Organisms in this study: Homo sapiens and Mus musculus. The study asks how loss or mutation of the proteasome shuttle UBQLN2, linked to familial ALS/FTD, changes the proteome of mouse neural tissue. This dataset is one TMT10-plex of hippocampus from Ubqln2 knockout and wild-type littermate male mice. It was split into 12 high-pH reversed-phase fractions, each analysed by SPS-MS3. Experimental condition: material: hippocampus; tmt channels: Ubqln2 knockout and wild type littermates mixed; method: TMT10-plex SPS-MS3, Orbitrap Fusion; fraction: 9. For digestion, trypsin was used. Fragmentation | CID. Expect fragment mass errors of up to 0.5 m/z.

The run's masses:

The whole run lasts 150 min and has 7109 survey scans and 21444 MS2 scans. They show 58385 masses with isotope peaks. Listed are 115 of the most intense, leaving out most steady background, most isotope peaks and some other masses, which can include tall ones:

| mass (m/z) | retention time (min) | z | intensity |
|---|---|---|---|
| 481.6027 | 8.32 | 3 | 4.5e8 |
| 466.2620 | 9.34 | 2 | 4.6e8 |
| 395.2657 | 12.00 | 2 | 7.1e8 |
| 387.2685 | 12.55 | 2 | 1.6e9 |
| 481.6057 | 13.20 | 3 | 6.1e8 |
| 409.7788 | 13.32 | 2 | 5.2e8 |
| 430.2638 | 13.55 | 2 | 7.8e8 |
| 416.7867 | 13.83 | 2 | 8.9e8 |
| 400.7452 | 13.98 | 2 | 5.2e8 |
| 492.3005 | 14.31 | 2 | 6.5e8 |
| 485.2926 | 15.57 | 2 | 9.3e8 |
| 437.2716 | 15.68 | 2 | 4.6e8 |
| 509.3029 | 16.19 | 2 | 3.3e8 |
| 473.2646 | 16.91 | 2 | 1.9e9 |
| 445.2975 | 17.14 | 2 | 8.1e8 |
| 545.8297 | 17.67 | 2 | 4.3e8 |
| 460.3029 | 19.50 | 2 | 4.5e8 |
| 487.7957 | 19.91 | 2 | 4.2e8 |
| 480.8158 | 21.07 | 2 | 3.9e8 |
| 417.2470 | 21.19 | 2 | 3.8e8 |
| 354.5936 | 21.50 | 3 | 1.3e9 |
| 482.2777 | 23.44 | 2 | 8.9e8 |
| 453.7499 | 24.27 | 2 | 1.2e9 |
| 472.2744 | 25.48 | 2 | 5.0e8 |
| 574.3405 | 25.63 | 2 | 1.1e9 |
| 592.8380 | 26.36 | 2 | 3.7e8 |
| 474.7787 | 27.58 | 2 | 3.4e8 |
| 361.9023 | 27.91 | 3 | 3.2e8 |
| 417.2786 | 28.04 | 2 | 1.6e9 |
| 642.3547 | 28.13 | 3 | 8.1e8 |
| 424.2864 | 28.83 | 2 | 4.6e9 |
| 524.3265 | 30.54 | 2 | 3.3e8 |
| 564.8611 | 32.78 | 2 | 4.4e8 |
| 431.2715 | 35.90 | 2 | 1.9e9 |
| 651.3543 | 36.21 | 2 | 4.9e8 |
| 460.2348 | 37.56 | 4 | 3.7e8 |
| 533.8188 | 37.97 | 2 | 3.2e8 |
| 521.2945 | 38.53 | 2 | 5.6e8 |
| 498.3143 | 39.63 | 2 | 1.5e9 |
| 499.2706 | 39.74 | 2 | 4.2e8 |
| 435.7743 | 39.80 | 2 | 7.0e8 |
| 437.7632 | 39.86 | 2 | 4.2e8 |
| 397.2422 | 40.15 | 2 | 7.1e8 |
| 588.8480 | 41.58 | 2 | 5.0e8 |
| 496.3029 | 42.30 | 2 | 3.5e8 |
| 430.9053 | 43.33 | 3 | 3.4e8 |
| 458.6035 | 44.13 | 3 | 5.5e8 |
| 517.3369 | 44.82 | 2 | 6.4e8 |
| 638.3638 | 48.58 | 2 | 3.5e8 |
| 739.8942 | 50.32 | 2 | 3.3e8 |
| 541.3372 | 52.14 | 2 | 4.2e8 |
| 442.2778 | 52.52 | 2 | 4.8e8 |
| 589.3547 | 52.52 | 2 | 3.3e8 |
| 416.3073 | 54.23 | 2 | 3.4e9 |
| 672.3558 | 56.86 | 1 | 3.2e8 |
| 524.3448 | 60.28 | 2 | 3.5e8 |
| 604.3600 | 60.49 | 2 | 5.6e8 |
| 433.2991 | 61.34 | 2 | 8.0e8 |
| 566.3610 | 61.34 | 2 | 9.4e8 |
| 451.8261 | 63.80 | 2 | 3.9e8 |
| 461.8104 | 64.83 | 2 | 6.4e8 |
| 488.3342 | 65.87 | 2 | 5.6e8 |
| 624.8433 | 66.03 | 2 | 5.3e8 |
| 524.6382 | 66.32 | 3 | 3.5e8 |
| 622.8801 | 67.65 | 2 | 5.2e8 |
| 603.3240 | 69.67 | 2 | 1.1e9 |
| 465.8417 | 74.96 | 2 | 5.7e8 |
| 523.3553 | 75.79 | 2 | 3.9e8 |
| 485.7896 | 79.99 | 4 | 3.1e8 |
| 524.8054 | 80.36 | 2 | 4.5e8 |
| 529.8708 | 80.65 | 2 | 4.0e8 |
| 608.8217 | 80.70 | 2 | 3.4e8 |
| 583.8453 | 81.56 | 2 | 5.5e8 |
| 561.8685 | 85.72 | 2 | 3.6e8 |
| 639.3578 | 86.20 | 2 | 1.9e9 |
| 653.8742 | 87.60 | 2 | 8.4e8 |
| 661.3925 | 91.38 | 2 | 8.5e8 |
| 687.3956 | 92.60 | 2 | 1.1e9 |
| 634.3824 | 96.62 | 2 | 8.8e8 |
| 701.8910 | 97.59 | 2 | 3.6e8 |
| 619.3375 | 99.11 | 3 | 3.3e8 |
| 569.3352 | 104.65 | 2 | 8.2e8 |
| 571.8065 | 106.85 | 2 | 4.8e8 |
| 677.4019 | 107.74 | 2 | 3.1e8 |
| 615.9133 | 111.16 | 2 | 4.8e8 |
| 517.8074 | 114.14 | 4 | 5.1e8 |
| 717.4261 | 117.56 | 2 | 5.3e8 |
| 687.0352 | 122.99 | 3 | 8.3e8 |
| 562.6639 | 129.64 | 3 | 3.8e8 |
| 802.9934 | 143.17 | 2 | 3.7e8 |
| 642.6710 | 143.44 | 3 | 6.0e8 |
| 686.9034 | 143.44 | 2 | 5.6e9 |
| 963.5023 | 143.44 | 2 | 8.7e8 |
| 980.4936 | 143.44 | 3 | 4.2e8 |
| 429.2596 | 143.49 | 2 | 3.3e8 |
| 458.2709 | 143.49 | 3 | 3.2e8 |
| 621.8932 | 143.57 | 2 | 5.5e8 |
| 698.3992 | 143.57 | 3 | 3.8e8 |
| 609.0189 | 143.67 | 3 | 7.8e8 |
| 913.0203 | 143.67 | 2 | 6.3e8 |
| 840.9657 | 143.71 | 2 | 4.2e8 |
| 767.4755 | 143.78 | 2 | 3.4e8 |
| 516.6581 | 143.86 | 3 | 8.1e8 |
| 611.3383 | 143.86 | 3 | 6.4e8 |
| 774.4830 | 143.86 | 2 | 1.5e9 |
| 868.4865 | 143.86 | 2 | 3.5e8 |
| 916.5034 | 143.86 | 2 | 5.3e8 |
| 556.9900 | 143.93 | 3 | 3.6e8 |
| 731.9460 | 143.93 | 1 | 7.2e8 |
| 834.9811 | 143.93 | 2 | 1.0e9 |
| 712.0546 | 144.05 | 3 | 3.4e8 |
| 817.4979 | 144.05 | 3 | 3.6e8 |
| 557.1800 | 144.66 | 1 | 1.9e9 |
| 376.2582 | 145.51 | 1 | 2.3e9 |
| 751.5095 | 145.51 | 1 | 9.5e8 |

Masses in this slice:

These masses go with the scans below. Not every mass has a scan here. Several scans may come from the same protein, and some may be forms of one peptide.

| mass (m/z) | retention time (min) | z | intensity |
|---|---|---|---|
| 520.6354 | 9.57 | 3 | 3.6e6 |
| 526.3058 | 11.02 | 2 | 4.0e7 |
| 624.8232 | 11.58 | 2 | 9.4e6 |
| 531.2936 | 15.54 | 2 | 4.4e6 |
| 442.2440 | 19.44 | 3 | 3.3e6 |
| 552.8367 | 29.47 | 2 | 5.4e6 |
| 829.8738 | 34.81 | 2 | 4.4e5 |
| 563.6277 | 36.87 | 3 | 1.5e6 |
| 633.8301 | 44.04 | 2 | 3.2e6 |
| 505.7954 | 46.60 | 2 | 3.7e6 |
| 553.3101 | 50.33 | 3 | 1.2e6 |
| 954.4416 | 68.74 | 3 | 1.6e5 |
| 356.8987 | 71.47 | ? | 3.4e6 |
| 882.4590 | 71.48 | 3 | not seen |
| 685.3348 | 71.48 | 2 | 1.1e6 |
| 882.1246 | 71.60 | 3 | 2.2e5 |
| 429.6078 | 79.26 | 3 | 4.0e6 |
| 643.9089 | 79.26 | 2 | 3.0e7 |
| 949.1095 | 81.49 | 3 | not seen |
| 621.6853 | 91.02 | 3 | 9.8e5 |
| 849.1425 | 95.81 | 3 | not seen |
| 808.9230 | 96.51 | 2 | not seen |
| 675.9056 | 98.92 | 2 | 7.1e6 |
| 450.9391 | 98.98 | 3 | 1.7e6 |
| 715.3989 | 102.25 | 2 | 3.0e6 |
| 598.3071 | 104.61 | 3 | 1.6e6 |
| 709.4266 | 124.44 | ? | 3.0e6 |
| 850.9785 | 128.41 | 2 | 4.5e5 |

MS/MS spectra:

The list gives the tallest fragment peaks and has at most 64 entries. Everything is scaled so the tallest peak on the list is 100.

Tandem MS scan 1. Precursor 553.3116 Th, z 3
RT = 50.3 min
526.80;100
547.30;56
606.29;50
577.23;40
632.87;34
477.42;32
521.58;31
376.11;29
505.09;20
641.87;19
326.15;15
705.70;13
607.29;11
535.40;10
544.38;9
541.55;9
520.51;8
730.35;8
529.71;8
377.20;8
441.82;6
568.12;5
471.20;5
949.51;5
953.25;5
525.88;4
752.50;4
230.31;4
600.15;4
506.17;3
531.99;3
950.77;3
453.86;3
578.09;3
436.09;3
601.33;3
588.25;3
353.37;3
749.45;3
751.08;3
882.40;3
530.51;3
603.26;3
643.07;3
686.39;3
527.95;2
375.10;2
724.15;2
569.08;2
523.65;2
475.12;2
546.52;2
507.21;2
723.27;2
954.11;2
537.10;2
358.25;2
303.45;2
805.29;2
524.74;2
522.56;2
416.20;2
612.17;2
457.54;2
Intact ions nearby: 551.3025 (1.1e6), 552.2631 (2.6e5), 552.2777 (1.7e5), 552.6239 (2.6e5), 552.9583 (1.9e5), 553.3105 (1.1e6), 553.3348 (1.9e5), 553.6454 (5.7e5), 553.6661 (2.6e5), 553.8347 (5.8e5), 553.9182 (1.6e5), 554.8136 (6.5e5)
Proposed sequence: [TMT6plex]-ADPSPNAAVTEK[TMT6plex]
Assignment confidence: firm
Protein: Membrane-bound glycerophospholipid O-acyltransferase 2 (Mboat2, Q8R3I2)
Assignments:
y1: 376.11
y1 M+1: 377.20
b2: 416.20
b8++: 477.42
y2: 505.09
y2 M+1: 506.17
b9++: 526.80
y8++: 529.71
parent-H2O+++: 547.30
b10++: 577.23
y3-H2O: 588.25
b4: 600.15
y3: 606.29
y3 M+1: 607.29
b11-H2O++: 632.87
b11++: 641.87
b7: 882.40
b8: 953.25
b8 M+1: 954.11

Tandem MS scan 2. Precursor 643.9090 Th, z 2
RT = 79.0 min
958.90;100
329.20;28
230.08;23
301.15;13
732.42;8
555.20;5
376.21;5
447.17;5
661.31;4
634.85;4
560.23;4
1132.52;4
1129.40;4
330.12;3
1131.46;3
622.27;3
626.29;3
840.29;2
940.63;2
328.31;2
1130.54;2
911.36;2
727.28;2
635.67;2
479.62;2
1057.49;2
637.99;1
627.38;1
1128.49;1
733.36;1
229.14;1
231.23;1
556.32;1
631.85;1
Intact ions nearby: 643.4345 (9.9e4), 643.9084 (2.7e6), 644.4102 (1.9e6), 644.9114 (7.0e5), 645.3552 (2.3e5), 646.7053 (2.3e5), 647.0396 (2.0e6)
Proposed sequence: [TMT6plex]-VPEATLAK[TMT6plex]
Assignment confidence: firm
Protein: Soluble lamin-associated protein of 75 kDa (Fam169a, Q5XG69)
Assignments:
a1: 301.15
b1: 329.20
y1: 376.21
y2: 447.17
b3: 555.20
b3 M+1: 556.32
y3: 560.23
b4: 626.29
b4 M+1: 627.38
parent-H2O++: 634.85
y4: 661.31
b5: 727.28
y5: 732.42
y5 M+1: 733.36
b6: 840.29
y7-H2O: 940.63
y7: 958.90

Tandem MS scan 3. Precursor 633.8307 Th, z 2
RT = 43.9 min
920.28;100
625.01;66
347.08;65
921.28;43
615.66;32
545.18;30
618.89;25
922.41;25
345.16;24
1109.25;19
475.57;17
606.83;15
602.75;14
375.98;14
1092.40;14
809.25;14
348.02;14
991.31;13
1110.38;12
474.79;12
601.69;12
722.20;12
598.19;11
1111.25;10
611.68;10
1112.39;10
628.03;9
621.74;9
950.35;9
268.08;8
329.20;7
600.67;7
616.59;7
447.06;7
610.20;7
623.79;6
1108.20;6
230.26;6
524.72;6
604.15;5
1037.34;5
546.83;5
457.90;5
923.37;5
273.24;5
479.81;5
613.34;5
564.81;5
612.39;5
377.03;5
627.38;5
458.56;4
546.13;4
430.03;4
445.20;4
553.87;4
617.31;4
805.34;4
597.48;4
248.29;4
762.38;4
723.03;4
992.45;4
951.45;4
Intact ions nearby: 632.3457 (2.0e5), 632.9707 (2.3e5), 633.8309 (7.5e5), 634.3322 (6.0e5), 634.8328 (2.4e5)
Proposed sequence: [TMT6plex]-DISPYDATR
Assignment confidence: firm
Protein: Tyrosine-protein phosphatase non-receptor type 4 (Ptpn4, Q9WU22)
Assignments:
b1: 345.16
y3: 347.08
b3: 545.18
b3 M+1: 546.13
parent-H2O++: 625.01
y6: 722.20
y6 M+1: 723.03
b5: 805.34
y7: 809.25
b6: 920.28
b6 M+1: 921.28
b7: 991.31
b7 M+1: 992.45
b8: 1092.40

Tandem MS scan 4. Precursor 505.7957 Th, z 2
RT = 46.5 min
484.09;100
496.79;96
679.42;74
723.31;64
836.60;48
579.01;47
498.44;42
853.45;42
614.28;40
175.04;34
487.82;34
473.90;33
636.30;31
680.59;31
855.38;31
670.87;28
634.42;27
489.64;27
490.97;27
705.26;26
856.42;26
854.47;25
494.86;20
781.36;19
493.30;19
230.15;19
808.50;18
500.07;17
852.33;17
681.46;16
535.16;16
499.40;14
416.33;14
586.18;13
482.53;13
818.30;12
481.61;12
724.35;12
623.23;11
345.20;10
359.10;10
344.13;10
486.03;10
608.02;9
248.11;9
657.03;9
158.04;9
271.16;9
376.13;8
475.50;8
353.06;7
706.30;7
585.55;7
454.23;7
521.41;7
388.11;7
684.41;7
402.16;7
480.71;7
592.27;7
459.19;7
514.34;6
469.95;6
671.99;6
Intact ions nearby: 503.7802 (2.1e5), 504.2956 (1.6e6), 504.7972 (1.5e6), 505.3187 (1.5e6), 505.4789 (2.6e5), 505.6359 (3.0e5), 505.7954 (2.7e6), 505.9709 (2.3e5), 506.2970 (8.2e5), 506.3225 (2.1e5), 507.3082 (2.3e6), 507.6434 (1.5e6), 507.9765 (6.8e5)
Proposed sequence: [TMT6plex]-GTFTSLR
Assignment confidence: firm
Protein: Slit homolog 1 protein (Slit1, Q80TR4)
Assignments:
y1-NH3: 158.04
y1: 175.04
y2-NH3: 271.16
b2: 388.11
y4-NH3: 459.19
parent-H2O++: 496.79
b3: 535.16
y5: 623.23
b4: 636.30
b5-H2O: 705.26
b5: 723.31
b6-H2O: 818.30
b6: 836.60

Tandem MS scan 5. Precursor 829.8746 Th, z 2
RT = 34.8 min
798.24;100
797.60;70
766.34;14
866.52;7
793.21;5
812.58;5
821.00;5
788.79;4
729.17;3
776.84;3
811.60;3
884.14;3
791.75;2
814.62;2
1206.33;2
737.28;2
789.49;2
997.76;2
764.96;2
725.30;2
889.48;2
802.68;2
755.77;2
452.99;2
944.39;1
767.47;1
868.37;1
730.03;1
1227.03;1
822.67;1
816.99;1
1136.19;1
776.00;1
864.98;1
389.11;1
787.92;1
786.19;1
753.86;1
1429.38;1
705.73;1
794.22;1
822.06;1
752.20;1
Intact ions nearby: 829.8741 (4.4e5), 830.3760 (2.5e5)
Proposed sequence: [TMT6plex]-TTSSMEPNEM[Oxidation]MR
Assignment confidence: tentative
Other contenders: [TMT6plex]-TTSSMEPNEMM[Oxidation]R (speculative)
Protein: Serine/threonine-protein kinase MARK2 (Mark2, Q05512)
Assignments (first sequence):
y6: 793.21
y6 M+1: 794.22
parent-H2O++: 821.00
b6: 866.52
b9: 1206.33

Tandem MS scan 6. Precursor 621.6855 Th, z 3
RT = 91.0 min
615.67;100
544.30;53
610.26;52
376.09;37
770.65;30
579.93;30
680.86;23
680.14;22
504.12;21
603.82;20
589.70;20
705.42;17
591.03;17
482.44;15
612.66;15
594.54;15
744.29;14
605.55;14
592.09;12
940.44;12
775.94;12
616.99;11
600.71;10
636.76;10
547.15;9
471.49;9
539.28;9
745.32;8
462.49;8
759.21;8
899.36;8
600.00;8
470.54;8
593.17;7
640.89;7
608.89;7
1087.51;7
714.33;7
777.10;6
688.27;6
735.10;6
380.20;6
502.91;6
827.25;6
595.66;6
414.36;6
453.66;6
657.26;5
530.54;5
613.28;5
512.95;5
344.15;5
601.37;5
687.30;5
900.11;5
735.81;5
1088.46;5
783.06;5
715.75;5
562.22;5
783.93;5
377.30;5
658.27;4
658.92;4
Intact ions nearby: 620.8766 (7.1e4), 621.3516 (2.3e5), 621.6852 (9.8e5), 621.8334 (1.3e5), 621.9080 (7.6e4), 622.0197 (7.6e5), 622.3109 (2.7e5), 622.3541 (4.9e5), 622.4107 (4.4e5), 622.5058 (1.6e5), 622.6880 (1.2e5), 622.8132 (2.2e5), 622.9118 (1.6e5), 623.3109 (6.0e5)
Proposed sequence: [TMT6plex]-GQELIGLM[Oxidation]ANSQK[TMT6plex]
Assignment confidence: firm
Protein: Synaptosomal-associated protein 47 (Snap47, Q8R570)
Assignments:
y1: 376.09
y6++: 462.49
y2: 504.12
b8++ or b3: 544.30
y8++: 547.15
b9++: 579.93
y3: 591.03
y9++: 603.82
parent-H2O+++: 615.67
b10++: 636.76
b4: 657.26
b11++: 680.86
y4-H2O: 687.30
y4-NH3: 688.27
y4: 705.42
b12++: 744.29
b6: 827.25
b7: 940.44
b8: 1087.51
b8 M+1: 1088.46

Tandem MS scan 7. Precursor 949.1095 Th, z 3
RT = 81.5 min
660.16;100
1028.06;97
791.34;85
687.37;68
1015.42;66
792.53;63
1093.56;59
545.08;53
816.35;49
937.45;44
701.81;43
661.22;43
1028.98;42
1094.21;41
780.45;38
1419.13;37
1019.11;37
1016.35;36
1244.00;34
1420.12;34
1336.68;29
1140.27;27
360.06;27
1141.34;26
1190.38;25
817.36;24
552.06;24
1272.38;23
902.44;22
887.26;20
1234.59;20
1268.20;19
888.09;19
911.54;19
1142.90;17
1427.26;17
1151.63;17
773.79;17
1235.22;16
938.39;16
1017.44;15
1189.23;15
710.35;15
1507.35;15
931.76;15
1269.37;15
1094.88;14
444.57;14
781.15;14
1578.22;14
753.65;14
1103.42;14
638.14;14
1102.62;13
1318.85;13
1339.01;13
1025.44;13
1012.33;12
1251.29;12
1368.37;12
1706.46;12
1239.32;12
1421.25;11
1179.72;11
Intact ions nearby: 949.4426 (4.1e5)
Proposed sequence: [TMT6plex]-LSSAVEAQSSTESAQDAYMDGQGQR
Assignment confidence: firm
Protein: a variant or close relative of Disks large-associated protein 1 (Dlgap1, Q9D415)
Assignments:
y3: 360.06
y5: 545.08
y6: 660.16
y6 M+1: 661.22
b5: 687.37
b12++: 710.35
b13++: 753.65
b14-H2O++: 780.45
y7: 791.34
b6: 816.35
b6 M+1: 817.36
b7: 887.26
b17-H2O++: 937.45
b8 or y19++: 1015.42
b18-H2O++: 1019.11
y9: 1025.44
b18++: 1028.06
b19++: 1093.56
b9: 1102.62
y10: 1140.27
b21++: 1179.72
b22-H2O++: 1234.59
b22++: 1244.00
y11-NH3: 1251.29
y11: 1268.20
y11 M+1: 1269.37
b23++ or b11-H2O: 1272.38

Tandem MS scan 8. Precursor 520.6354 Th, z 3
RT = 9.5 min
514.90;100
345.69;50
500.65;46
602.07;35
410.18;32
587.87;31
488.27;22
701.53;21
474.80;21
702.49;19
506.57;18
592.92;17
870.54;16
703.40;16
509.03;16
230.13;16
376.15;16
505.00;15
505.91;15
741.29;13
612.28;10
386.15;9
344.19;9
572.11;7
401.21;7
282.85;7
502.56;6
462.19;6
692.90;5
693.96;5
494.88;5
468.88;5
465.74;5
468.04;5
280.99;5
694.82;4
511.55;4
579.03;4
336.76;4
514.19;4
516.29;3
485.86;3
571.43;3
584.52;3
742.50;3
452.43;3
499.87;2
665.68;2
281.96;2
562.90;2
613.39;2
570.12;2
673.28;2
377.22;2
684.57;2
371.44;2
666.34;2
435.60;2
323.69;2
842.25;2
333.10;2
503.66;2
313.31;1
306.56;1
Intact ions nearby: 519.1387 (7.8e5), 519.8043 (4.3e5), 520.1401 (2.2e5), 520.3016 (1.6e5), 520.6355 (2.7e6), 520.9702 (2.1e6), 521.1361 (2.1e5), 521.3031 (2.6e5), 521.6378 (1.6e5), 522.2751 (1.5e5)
Proposed sequence: [TMT6plex]-RPEEETGRK[TMT6plex]
Assignment confidence: firm
Protein: Serine/threonine-protein kinase MARK2 (Mark2, Q05512)
Assignments:
y4++: 345.69
y1: 376.15
y1 M+1: 377.22
b1: 386.15
y5++: 410.18
y6++: 474.80
y8++: 587.87
b8++: 592.92
b3: 612.28
b3 M+1: 613.39
y4-NH3: 673.28
b4: 741.29

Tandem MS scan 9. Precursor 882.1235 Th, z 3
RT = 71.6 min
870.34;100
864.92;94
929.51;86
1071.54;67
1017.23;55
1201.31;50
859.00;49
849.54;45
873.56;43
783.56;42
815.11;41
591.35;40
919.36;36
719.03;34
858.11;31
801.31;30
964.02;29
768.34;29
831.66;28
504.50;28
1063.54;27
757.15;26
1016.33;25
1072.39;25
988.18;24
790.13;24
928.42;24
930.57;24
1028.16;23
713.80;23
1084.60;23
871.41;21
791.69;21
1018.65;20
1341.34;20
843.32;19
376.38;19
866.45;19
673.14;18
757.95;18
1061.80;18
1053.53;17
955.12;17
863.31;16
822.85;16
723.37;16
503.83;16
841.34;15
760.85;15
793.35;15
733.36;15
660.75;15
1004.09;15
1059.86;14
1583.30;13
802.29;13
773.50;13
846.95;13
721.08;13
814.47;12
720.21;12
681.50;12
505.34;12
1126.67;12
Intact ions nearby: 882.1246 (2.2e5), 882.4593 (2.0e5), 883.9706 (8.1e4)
Proposed sequence: [TMT6plex]-ENEAQQSPSPNTALSAAQSQK[TMT6plex]
Assignment confidence: good
Protein: Zinc finger protein 106 (Znf106, O88466)
Assignments:
y1: 376.38
y2: 504.50
y2 M+1: 505.34
y3: 591.35
b4: 673.14
y12++: 723.37
b12++: 757.15
b13-H2O++: 783.56
b5: 801.31
b5 M+1: 802.29
y14++: 815.11
y15++: 858.11
b16++: 928.42
b6: 929.51
b6 M+1: 930.57
b7: 1016.33
b18-H2O++: 1018.65
y8 or b19-H2O++: 1061.80

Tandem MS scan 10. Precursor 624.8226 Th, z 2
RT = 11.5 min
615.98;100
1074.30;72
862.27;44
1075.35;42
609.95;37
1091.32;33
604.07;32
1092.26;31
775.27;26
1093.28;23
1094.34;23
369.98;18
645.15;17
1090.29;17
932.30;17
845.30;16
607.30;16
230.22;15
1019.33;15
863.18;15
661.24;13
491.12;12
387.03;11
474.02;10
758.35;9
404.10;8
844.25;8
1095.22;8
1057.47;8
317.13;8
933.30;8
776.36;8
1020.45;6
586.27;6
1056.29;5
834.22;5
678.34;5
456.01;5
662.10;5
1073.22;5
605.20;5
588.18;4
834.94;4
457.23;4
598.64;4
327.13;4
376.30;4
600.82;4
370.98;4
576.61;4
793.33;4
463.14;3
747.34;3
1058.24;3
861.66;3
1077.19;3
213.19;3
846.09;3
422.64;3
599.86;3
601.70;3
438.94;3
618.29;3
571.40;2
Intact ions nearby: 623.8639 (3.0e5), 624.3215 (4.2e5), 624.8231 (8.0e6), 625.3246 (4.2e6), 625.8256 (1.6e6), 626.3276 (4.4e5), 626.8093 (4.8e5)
Proposed sequence: [TMT6plex]-SSSLGNSPDR
Assignment confidence: firm
Protein: Alpha-tubulin N-acetyltransferase 1 (Atat1, Q8K341)
Assignments:
b1: 317.13
y3-NH3: 369.98
y3-NH3 M+1: 370.98
y3: 387.03
b2: 404.10
y4-H2O: 456.01
a3: 463.14
y4: 474.02
b3: 491.12
b4-H2O: 586.27
y5: 588.18
b4: 604.07
b4 M+1: 605.20
parent-H2O++: 615.98
y6: 645.15
b5: 661.24
b5 M+1: 662.10
a6: 747.34
y7: 758.35
b6: 775.27
b6 M+1: 776.36
b7-H2O: 844.25
y8: 845.30
b7: 862.27
b7 M+1: 863.18
y9: 932.30
y9 M+1: 933.30
b9-H2O: 1056.29
b9: 1074.30
b9 M+1: 1075.35

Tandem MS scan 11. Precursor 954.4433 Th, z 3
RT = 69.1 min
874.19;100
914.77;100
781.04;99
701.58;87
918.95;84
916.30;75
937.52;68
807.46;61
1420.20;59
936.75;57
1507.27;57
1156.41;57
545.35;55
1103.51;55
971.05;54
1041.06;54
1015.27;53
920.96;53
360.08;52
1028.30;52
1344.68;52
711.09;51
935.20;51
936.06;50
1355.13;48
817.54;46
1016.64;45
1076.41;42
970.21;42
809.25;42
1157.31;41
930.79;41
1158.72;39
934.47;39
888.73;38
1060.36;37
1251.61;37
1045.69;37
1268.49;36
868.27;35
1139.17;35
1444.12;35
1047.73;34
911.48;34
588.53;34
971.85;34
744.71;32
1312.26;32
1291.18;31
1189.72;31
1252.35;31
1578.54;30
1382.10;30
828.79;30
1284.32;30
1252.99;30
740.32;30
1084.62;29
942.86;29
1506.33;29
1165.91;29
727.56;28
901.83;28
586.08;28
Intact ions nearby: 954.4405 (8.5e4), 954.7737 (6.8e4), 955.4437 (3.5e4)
Relative to scan 7, this peptide measures about 16.00 Da heavier. Shared peaks include that scan's b18++, y3 and y5. Shifted by that mass, divided by the ion's charge: that scan's b22++ to 1251.61, y7 to 807.46, y10 to 1156.41, y11 to 1284.32.
Proposed sequence: [TMT6plex]-LSSAVEAQSSTESAQDAYM[Oxidation]DGQGQR
Assignment confidence: firm
Protein: a variant or close relative of Disks large-associated protein 1 (Dlgap1, Q9D415)
Assignments:
y3: 360.08
y5: 545.35
y7: 807.46
b16-H2O++: 901.83
y8: 970.21
b18++: 1028.30
b9-H2O: 1084.62
y10: 1156.41
y10 M+1: 1157.31
b10: 1189.72
b22++: 1251.61
y11: 1284.32

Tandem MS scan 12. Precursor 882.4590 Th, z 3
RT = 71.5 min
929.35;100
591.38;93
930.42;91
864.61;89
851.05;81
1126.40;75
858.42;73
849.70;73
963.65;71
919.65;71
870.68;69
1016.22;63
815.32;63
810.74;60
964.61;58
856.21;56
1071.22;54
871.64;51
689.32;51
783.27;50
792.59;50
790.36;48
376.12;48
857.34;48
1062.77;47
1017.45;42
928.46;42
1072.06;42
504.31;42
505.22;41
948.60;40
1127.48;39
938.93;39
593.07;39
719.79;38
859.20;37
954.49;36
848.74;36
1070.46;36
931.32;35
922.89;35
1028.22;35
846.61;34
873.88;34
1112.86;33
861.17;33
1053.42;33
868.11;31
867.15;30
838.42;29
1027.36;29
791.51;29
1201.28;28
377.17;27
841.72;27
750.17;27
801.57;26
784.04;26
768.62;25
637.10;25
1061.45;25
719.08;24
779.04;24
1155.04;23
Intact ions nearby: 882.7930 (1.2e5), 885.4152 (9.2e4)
Proposed sequence: [TMT6plex]-ENEAQQSPSPNTALSAAQSQK[TMT6plex] selected as M+1
Assignment confidence: firm
Protein: Zinc finger protein 106 (Znf106, O88466)
Assignments:
y1: 376.12
y2: 504.31
y3: 591.38
y4: 719.08
y5: 790.36
y5 M+1: 791.51
b13++: 792.59
y14++: 815.32
b14++: 848.74
y15++: 858.42
y6: 861.17
y16++: 922.89
b6: 929.35
y7: 948.60
b17++: 963.65
b18++: 1027.36
y8: 1061.45
b19++: 1071.22

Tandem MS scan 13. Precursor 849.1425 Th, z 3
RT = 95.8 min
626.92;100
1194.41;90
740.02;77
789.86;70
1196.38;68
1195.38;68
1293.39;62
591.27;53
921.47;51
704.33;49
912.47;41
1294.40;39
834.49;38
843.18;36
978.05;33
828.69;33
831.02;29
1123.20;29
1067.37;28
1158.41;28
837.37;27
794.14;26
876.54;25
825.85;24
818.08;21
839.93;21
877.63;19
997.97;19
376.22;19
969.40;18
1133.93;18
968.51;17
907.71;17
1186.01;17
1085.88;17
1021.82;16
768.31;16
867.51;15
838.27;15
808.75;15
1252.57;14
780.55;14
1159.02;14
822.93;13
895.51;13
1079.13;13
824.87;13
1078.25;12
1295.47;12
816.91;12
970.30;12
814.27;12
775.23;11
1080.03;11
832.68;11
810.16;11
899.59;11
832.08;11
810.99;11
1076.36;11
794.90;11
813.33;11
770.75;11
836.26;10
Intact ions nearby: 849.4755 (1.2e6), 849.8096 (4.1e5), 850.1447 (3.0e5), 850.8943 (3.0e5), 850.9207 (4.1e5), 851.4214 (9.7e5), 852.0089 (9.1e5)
Proposed sequence: [TMT6plex]-ASYNETK[TMT6plex]PEVTYISQK[TMT6plex]
Assignment confidence: firm
Protein: Testis-expressed protein 2 (Tex2, Q6ZPJ0)
Assignments:
y1: 376.22
y3: 591.27
b7++: 626.92
y4: 704.33
b9++: 740.02
b10++: 789.86
b5: 794.14
y10++: 825.85
b11++: 839.93
parent-H2O+++: 843.18
y5 or y11-H2O++: 867.51
y11++: 876.54
b12-H2O++: 912.47
b12++: 921.47
y6: 968.51
b13++: 978.05
y13++: 997.97
b14++: 1021.82
y7: 1067.37
b15-H2O++: 1076.36
b15++: 1085.88
y15++: 1123.20
y8: 1196.38
b7: 1252.57
y9: 1293.39
y9 M+1: 1294.40

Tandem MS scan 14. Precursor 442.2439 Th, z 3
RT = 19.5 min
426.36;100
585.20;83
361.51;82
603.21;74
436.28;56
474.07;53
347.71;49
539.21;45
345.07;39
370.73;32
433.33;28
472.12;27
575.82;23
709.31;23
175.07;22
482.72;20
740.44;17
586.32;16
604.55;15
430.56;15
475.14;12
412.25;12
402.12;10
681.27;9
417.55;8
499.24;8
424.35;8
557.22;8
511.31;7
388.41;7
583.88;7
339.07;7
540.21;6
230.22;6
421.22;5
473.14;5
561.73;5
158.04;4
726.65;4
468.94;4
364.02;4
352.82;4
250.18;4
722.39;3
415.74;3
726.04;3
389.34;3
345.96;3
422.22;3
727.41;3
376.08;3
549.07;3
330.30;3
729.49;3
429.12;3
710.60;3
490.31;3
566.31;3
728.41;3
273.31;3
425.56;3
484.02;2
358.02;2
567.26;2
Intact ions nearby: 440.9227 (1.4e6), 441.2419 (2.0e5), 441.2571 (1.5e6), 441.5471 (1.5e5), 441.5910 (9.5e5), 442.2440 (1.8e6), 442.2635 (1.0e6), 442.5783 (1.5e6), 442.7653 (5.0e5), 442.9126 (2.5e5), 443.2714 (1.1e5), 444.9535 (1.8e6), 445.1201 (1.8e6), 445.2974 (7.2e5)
Proposed sequence: [TMT6plex]-QNLHEIGER
Assignment confidence: firm
Protein: Periphilin-1 (Pphln1, Q8K2H1)
Assignments:
y1: 175.07
b1: 358.02
b4++: 361.51
y6++: 370.73
b5++: 426.36
parent-H2O+++: 436.28
b2: 472.12
b2 M+1: 473.14
y4: 474.07
y4 M+1: 475.14
b6++: 482.72
b7++: 511.31
b8++: 575.82
b3: 585.20
b3 M+1: 586.32
y5: 603.21
b4: 722.39
y6: 740.44

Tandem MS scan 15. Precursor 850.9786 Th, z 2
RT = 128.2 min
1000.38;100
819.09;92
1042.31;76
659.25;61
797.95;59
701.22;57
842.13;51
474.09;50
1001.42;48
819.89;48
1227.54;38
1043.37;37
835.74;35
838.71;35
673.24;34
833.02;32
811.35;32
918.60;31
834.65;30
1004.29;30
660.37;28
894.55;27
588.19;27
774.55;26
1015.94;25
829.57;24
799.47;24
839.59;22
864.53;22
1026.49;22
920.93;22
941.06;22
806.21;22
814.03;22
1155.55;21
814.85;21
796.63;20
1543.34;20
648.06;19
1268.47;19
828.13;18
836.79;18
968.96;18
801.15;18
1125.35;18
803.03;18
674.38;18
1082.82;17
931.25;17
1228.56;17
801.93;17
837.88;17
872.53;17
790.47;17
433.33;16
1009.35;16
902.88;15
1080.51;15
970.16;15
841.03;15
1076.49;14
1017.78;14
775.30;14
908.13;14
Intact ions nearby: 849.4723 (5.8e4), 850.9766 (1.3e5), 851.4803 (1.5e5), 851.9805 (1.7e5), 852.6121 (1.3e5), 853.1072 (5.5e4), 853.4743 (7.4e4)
Proposed sequence: [TMT6plex]-EN[Deamidated]NLPEDILGK[TMT6plex]
Assignment confidence: good
Other contenders: [TMT6plex]-ENN[Deamidated]LPEDILGK[TMT6plex] (speculative)
Protein: Disks large-associated protein 1 (Dlgap1, Q9D415)
Assignments (first sequence):
b2: 474.09
b3: 588.19
y4: 659.25
y4 M+1: 660.37
a4: 673.24
b4: 701.22
parent-H2O++: 842.13
y7: 1000.38
y7 M+1: 1001.42
b7: 1042.31
b7 M+1: 1043.37
b8: 1155.55
y9: 1227.54
y9 M+1: 1228.56
b9: 1268.47

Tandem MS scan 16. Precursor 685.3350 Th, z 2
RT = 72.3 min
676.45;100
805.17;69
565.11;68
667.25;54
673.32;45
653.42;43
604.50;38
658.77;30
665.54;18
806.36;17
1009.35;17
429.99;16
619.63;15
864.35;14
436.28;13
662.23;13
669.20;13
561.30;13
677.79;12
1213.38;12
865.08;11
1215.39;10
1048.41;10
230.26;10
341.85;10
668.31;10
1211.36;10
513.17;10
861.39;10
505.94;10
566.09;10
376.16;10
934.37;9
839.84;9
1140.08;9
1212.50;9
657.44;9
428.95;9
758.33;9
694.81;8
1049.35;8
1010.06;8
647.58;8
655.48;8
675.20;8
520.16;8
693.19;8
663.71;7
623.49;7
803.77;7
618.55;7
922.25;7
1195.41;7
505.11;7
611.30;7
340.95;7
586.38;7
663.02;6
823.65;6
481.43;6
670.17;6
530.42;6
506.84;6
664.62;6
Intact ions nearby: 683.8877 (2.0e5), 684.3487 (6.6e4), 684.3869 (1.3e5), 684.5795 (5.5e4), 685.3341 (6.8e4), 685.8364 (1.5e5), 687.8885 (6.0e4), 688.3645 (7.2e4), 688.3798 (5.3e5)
Proposed sequence: [TMT6plex]-MSIEDENFR
Assignment confidence: firm
Protein: Zinc finger CCCH domain-containing protein 14 (Zc3h14, Q8BJ05)
Assignments:
b2-H2O: 429.99
y3: 436.28
y8++: 505.11
b3: 561.30
y4: 565.11
y4 M+1: 566.09
y5-H2O or a4: 662.23
parent-H2O++: 676.45
b5: 805.17
b5 M+1: 806.36
y7: 922.25
b6: 934.37
y8: 1009.35
b7: 1048.41
b7 M+1: 1049.35
b8: 1195.41

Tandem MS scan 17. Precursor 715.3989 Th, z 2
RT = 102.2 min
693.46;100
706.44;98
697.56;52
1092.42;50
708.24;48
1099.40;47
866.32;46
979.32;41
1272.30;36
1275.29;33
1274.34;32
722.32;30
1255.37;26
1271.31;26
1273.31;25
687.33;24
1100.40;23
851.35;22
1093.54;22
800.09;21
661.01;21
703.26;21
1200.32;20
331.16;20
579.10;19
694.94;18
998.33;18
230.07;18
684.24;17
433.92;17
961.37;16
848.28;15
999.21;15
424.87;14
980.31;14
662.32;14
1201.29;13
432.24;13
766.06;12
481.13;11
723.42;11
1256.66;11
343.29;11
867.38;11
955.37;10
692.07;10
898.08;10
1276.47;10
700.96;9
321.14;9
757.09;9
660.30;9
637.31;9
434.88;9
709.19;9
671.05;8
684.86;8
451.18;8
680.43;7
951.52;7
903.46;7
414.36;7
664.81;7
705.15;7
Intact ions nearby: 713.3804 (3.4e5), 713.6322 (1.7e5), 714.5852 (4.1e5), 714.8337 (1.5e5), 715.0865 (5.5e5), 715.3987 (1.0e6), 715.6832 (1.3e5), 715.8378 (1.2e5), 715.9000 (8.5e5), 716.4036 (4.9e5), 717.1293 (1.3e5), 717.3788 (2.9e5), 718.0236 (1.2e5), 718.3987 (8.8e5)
Proposed sequence: [TMT6plex]-TTFEGTILYR
Assignment confidence: firm
Protein: SH3 domain-containing kinase-binding protein 1 (Sh3kbp1, Q8R550)
Assignments:
b1: 331.16
b2: 432.24
y3: 451.18
b3: 579.10
a4: 680.43
y6-NH3: 705.15
parent-H2O++: 706.44
b4: 708.24
b4 M+1: 709.19
y6: 722.32
y6 M+1: 723.42
b6-H2O: 848.28
y7: 851.35
b6: 866.32
b6 M+1: 867.38
a7: 951.52
b7-H2O: 961.37
b7: 979.32
b7 M+1: 980.31
y8: 998.33
b8: 1092.42
b8 M+1: 1093.54
y9: 1099.40
y9 M+1: 1100.40

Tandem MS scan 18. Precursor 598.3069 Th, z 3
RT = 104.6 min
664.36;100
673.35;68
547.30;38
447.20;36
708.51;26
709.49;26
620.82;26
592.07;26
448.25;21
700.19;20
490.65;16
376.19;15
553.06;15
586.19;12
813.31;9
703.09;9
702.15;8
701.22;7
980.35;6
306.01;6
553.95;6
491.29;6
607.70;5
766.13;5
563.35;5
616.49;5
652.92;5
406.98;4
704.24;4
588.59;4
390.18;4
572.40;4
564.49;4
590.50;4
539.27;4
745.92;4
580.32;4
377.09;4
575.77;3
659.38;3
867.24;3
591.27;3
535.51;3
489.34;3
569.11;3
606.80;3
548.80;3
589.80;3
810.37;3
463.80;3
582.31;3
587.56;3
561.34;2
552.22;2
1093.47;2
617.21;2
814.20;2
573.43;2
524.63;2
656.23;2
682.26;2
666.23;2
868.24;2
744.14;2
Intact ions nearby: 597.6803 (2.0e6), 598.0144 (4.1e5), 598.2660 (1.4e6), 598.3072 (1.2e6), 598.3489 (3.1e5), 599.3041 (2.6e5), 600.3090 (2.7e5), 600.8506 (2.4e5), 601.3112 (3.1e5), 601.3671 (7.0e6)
Proposed sequence: [TMT6plex]-NSESGYILFYQSR
Assignment confidence: firm
Protein: Ubiquitin carboxyl-terminal hydrolase 12 (Usp12, Q9D9M2) (or a close relative)
Assignments:
y3: 390.18
y7++: 463.80
b7++: 490.65
b8++: 547.30
y4: 553.06
y4 M+1: 553.95
y10++: 617.21
b9++: 620.82
y5: 700.19
y5 M+1: 701.22
b10++: 702.15
y6: 813.31
y6 M+1: 814.20
b6: 867.24
b6 M+1: 868.24
b7: 980.35
b8: 1093.47

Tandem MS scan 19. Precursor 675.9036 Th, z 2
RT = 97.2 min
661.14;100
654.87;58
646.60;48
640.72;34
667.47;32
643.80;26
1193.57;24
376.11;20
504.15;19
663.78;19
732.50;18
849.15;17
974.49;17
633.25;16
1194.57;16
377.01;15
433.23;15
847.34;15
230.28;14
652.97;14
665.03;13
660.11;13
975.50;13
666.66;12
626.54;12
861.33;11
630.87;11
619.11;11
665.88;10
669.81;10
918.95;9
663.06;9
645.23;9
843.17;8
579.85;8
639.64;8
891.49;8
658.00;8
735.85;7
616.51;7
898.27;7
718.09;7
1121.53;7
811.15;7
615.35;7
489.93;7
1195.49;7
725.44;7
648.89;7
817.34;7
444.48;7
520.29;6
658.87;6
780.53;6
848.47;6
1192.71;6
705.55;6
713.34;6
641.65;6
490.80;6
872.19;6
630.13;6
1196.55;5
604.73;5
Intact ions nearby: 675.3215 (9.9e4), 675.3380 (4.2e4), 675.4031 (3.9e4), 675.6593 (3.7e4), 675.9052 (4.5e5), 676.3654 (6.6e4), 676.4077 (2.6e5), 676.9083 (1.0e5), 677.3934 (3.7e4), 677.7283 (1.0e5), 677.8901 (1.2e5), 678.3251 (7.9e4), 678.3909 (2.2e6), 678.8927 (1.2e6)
Proposed sequence: [TMT6plex]-FLEVEQK[TMT6plex]
Assignment confidence: firm
Protein: 1-phosphatidylinositol 4,5-bisphosphate phosphodiesterase eta-2 (Plch2, A2AP18)
Assignments:
y1: 376.11
y2: 504.15
y3-H2O: 615.35
b3: 619.11
y3: 633.25
parent-H2O++: 666.66
y4: 732.50
b5: 847.34
b5 M+1: 848.47
y5: 861.33
y6: 974.49

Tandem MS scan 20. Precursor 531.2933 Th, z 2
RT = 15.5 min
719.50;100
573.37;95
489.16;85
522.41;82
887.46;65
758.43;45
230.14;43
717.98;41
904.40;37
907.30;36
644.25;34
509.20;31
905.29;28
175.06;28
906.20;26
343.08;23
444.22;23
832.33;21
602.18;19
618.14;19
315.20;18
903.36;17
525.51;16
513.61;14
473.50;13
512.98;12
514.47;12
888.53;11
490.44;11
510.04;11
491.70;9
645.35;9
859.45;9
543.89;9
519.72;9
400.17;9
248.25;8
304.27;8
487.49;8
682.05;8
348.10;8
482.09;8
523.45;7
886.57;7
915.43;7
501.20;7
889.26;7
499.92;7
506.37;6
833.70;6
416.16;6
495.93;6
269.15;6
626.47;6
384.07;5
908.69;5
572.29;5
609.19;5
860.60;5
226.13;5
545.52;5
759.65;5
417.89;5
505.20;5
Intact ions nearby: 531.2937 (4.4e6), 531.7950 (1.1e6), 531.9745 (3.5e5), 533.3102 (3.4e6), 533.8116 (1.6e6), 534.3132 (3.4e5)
Proposed sequence: [TMT6plex]-LTEANER
Assignment confidence: firm
Protein: Gem-associated protein 5 (Gemin5, Q8BX17)
Assignments:
y1: 175.06
y2: 304.27
a1: 315.20
b1: 343.08
y3-H2O: 400.17
a2: 416.16
b2: 444.22
y4: 489.16
parent-H2O++: 522.41
b3: 573.37
y5: 618.14
b4-H2O: 626.47
b4: 644.25
b4 M+1: 645.35
y6: 719.50
b5: 758.43
a6: 859.45
b6: 887.46
b6 M+1: 888.53

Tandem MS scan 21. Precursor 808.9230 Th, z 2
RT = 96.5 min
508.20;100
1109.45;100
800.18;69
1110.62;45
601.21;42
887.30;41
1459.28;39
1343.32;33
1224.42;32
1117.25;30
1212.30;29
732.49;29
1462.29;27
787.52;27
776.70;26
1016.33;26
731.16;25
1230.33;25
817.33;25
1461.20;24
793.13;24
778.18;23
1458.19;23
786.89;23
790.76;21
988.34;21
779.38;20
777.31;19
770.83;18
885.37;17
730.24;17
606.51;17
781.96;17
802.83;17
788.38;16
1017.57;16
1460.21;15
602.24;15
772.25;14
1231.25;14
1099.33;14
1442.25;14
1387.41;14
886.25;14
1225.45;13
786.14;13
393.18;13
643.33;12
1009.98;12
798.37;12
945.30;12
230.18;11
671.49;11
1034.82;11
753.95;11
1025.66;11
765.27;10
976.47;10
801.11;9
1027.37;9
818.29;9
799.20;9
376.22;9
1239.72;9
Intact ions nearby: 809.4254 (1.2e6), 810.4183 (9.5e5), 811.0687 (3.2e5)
Proposed sequence: [TMT6plex]-YDYESETLIVR
Assignment confidence: firm
Protein: Synaptotagmin-6 (Syt6, Q9R0N8)
Assignments:
b1: 393.18
b2: 508.20
y5: 601.21
y5 M+1: 602.24
a3: 643.33
y6: 730.24
a4: 772.25
y7: 817.33
y7 M+1: 818.29
b5: 887.30
b6: 1016.33
b7-H2O: 1099.33
y9: 1109.45
y9 M+1: 1110.62
b7: 1117.25
b8-H2O: 1212.30
y10: 1224.42
y10 M+1: 1225.45
b8: 1230.33
b8 M+1: 1231.25
b9: 1343.32

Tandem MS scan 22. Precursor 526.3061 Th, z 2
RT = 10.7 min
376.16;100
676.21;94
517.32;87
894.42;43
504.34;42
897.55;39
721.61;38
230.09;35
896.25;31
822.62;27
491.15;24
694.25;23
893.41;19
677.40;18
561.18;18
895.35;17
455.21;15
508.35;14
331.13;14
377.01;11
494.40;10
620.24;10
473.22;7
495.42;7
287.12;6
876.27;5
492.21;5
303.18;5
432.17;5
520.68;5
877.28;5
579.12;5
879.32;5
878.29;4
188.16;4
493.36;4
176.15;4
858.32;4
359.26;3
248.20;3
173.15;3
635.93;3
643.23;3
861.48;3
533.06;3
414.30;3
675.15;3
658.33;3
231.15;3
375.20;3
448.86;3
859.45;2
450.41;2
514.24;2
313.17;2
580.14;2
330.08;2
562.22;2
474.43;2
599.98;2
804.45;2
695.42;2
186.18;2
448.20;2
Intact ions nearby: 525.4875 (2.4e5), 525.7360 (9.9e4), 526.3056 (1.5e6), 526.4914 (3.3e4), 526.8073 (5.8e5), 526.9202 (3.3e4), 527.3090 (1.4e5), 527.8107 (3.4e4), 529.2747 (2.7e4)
Proposed sequence: [TMT6plex]-TTSTTRR
Assignment confidence: firm
Protein: Keratin, type II cytoskeletal 7 (Krt7, Q9DCV7) (or a close relative)
Assignments:
a1: 303.18
y2-H2O: 313.17
y2 or b1: 331.13
a3: 491.15
parent-H2O++: 517.32
y5 or b4: 620.24

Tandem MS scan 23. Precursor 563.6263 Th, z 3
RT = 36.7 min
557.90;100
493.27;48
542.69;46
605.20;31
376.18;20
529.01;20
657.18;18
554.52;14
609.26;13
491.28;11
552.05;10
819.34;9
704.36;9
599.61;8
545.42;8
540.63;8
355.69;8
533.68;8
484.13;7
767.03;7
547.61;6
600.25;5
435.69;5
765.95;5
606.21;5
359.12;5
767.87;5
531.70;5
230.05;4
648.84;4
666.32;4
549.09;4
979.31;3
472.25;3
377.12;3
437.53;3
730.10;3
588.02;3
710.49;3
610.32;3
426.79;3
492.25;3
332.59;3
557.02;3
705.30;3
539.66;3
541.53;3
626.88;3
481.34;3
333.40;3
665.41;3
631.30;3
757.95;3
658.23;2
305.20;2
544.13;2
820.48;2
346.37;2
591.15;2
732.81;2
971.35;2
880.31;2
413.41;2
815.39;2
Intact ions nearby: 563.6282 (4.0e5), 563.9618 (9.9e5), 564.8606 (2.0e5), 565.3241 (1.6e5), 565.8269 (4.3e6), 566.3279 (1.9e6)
Proposed sequence: [TMT6plex]-ELHTC[Carbamidomethyl]DVNDK[TMT6plex]
Assignment confidence: firm
Protein: DBH-like monooxygenase protein 1 (Moxd1, Q9CXI3)
Assignments:
y1: 376.18
y1 M+1: 377.12
b5++: 435.69
b2: 472.25
y2: 491.28
y2 M+1: 492.25
b6++: 493.27
y7++: 540.63
b7++: 542.69
parent-H2O+++: 557.90
b8++: 599.61
y3: 605.20
y3 M+1: 606.21
b3 or y8++: 609.26
b9++: 657.18
y4: 704.36
y4 M+1: 705.30
y5: 819.34
y5 M+1: 820.48
y6: 979.31

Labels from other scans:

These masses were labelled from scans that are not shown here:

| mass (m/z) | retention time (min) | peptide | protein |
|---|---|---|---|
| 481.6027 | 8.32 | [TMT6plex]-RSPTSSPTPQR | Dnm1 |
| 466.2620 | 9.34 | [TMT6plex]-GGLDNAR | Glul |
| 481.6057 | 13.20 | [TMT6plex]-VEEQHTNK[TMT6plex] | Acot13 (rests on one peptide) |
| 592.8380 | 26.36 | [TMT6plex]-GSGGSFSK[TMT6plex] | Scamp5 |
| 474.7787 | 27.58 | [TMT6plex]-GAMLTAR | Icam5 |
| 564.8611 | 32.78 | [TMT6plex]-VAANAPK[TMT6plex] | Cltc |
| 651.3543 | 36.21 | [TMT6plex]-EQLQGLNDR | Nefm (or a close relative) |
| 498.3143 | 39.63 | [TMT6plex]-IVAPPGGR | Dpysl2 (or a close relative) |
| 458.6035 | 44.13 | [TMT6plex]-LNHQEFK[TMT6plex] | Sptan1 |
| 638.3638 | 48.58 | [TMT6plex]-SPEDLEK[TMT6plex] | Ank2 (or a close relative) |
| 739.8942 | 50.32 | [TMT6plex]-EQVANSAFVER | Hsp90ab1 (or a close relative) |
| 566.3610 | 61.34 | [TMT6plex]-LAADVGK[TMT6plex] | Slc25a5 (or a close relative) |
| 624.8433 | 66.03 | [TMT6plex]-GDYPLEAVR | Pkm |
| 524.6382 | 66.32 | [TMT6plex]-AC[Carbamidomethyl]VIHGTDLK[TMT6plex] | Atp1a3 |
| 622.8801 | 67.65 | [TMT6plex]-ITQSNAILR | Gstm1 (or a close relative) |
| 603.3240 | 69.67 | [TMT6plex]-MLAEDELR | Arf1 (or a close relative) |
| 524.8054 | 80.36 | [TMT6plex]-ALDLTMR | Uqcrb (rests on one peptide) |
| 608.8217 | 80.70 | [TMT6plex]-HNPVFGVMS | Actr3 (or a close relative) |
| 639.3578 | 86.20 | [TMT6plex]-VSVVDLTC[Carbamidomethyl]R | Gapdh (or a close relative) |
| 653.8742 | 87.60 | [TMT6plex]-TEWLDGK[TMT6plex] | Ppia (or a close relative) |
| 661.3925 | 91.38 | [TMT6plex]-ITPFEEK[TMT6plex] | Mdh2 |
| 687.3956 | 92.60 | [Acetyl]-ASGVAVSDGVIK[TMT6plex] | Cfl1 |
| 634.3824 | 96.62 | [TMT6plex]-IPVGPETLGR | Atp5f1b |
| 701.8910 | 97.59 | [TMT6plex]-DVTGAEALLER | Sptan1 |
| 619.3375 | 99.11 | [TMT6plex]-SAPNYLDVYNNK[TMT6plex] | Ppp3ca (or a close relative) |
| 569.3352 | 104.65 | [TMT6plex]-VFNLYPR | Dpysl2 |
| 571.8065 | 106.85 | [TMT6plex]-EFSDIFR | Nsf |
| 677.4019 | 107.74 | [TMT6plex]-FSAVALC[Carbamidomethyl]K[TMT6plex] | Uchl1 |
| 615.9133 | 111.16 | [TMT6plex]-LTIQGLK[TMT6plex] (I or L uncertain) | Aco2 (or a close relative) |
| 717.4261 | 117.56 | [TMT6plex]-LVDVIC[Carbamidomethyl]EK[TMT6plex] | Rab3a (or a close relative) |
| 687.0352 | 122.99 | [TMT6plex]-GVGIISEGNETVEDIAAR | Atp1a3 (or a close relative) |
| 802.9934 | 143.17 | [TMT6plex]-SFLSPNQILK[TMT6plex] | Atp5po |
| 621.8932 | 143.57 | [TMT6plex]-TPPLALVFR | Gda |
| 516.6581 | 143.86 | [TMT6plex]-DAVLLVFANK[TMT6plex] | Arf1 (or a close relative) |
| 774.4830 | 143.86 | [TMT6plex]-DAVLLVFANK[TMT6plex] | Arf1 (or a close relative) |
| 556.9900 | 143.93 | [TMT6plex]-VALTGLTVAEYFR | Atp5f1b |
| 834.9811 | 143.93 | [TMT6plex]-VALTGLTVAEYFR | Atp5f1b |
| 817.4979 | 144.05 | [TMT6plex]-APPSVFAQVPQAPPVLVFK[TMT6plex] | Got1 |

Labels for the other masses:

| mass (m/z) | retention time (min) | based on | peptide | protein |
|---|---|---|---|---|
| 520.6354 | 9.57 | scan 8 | [TMT6plex]-RPEEETGRK[TMT6plex] | Mark2 |
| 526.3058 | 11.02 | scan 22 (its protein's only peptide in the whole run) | [TMT6plex]-TTSTTRR | Krt7 (or a close relative) (rests on one peptide) |
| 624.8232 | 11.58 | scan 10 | [TMT6plex]-SSSLGNSPDR | Atat1 |
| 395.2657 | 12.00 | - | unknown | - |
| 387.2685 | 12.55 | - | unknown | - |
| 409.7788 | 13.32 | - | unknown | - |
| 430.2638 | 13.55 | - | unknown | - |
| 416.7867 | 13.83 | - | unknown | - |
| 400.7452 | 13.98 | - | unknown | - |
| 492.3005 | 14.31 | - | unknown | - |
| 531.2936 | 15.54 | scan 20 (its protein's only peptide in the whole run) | [TMT6plex]-LTEANER | Gemin5 (rests on one peptide) |
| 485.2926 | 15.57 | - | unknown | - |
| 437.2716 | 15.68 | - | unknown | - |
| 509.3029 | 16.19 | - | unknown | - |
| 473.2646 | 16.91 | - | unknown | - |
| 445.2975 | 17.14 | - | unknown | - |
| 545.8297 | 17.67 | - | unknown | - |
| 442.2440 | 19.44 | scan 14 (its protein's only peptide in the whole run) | [TMT6plex]-QNLHEIGER | Pphln1 (rests on one peptide) |
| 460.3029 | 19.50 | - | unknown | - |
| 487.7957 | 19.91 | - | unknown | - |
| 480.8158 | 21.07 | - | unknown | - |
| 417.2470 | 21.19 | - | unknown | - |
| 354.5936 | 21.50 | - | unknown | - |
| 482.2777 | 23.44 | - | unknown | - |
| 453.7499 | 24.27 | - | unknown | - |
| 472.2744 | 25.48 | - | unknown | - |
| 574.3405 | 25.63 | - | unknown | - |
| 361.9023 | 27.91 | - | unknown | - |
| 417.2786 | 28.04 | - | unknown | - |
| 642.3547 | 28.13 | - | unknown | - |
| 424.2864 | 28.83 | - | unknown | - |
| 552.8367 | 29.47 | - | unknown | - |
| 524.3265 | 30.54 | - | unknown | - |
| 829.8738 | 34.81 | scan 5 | [TMT6plex]-TTSSMEPNEM[Oxidation]MR (site uncertain) | Mark2 |
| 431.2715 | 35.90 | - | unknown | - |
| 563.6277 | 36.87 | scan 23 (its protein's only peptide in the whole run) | [TMT6plex]-ELHTC[Carbamidomethyl]DVNDK[TMT6plex] | Moxd1 (rests on one peptide) |
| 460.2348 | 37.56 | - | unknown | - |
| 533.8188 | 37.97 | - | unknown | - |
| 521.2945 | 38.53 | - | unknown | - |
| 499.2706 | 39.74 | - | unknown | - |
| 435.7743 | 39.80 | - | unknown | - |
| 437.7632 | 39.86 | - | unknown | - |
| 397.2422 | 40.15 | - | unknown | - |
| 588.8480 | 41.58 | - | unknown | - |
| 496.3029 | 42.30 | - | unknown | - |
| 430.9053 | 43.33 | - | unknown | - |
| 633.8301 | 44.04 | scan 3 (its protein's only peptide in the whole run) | [TMT6plex]-DISPYDATR | Ptpn4 (rests on one peptide) |
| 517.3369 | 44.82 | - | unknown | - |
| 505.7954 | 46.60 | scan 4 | [TMT6plex]-GTFTSLR | Slit1 |
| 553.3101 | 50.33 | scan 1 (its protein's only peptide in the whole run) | [TMT6plex]-ADPSPNAAVTEK[TMT6plex] | Mboat2 (rests on one peptide) |
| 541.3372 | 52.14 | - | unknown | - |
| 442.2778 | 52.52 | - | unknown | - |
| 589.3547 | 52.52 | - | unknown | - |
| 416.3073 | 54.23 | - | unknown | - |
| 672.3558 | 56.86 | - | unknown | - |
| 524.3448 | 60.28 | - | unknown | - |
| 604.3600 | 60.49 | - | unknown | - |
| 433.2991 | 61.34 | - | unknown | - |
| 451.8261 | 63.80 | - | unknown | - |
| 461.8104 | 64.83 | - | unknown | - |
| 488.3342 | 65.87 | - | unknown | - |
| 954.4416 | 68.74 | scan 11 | [TMT6plex]-LSSAVEAQSSTESAQDAYM[Oxidation]DGQGQR | a variant or close relative of Dlgap1 |
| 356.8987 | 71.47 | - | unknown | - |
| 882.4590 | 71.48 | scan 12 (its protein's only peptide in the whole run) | [TMT6plex]-ENEAQQSPSPNTALSAAQSQK[TMT6plex] selected as M+1 | Znf106 (rests on one peptide) |
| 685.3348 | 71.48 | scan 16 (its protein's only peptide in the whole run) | [TMT6plex]-MSIEDENFR | Zc3h14 (rests on one peptide) |
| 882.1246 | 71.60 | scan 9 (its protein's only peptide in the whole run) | [TMT6plex]-ENEAQQSPSPNTALSAAQSQK[TMT6plex] | Znf106 (rests on one peptide) |
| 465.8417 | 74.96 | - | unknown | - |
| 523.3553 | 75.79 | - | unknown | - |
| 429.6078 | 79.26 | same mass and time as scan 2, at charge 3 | [TMT6plex]-VPEATLAK[TMT6plex] | Fam169a |
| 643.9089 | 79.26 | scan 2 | [TMT6plex]-VPEATLAK[TMT6plex] | Fam169a |
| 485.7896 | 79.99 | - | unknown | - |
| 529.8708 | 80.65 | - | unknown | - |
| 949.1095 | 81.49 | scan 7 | [TMT6plex]-LSSAVEAQSSTESAQDAYMDGQGQR | a variant or close relative of Dlgap1 |
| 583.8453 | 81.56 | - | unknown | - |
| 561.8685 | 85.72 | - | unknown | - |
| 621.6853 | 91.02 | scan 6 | [TMT6plex]-GQELIGLM[Oxidation]ANSQK[TMT6plex] | Snap47 |
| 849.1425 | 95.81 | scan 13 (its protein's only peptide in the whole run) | [TMT6plex]-ASYNETK[TMT6plex]PEVTYISQK[TMT6plex] | Tex2 (rests on one peptide) |
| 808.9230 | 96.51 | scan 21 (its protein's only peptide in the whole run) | [TMT6plex]-YDYESETLIVR | Syt6 (rests on one peptide) |
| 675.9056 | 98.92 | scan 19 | [TMT6plex]-FLEVEQK[TMT6plex] | Plch2 |
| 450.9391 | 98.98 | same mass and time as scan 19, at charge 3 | [TMT6plex]-FLEVEQK[TMT6plex] | Plch2 |
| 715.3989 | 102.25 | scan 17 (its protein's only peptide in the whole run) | [TMT6plex]-TTFEGTILYR | Sh3kbp1 (rests on one peptide) |
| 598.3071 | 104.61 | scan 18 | [TMT6plex]-NSESGYILFYQSR | Usp12 (or a close relative) |
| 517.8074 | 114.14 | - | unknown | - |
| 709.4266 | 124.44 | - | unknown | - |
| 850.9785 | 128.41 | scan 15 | [TMT6plex]-EN[Deamidated]NLPEDILGK[TMT6plex] (site uncertain) | Dlgap1 |
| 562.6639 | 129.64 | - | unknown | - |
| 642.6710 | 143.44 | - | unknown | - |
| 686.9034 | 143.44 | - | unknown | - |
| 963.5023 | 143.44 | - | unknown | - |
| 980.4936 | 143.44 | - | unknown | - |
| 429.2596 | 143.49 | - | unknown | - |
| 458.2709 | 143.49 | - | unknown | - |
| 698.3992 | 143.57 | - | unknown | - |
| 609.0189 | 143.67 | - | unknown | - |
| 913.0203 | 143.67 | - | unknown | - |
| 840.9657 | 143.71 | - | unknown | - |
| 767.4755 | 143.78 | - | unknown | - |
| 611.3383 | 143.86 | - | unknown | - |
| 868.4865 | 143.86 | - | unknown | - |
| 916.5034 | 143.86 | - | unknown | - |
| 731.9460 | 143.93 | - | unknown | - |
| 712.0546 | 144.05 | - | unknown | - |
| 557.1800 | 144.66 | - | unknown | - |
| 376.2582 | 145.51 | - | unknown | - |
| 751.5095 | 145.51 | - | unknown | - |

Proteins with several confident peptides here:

- Scans 5 and 8: 2 peptides of Serine/threonine-protein kinase MARK2 (Mark2, Q05512). These scans cover residues 435-443 and 689-700 of its 776 residues.
- Scans 7, 11 and 15: 2 peptides of Disks large-associated protein 1 (Dlgap1, Q9D415) or of its close relatives.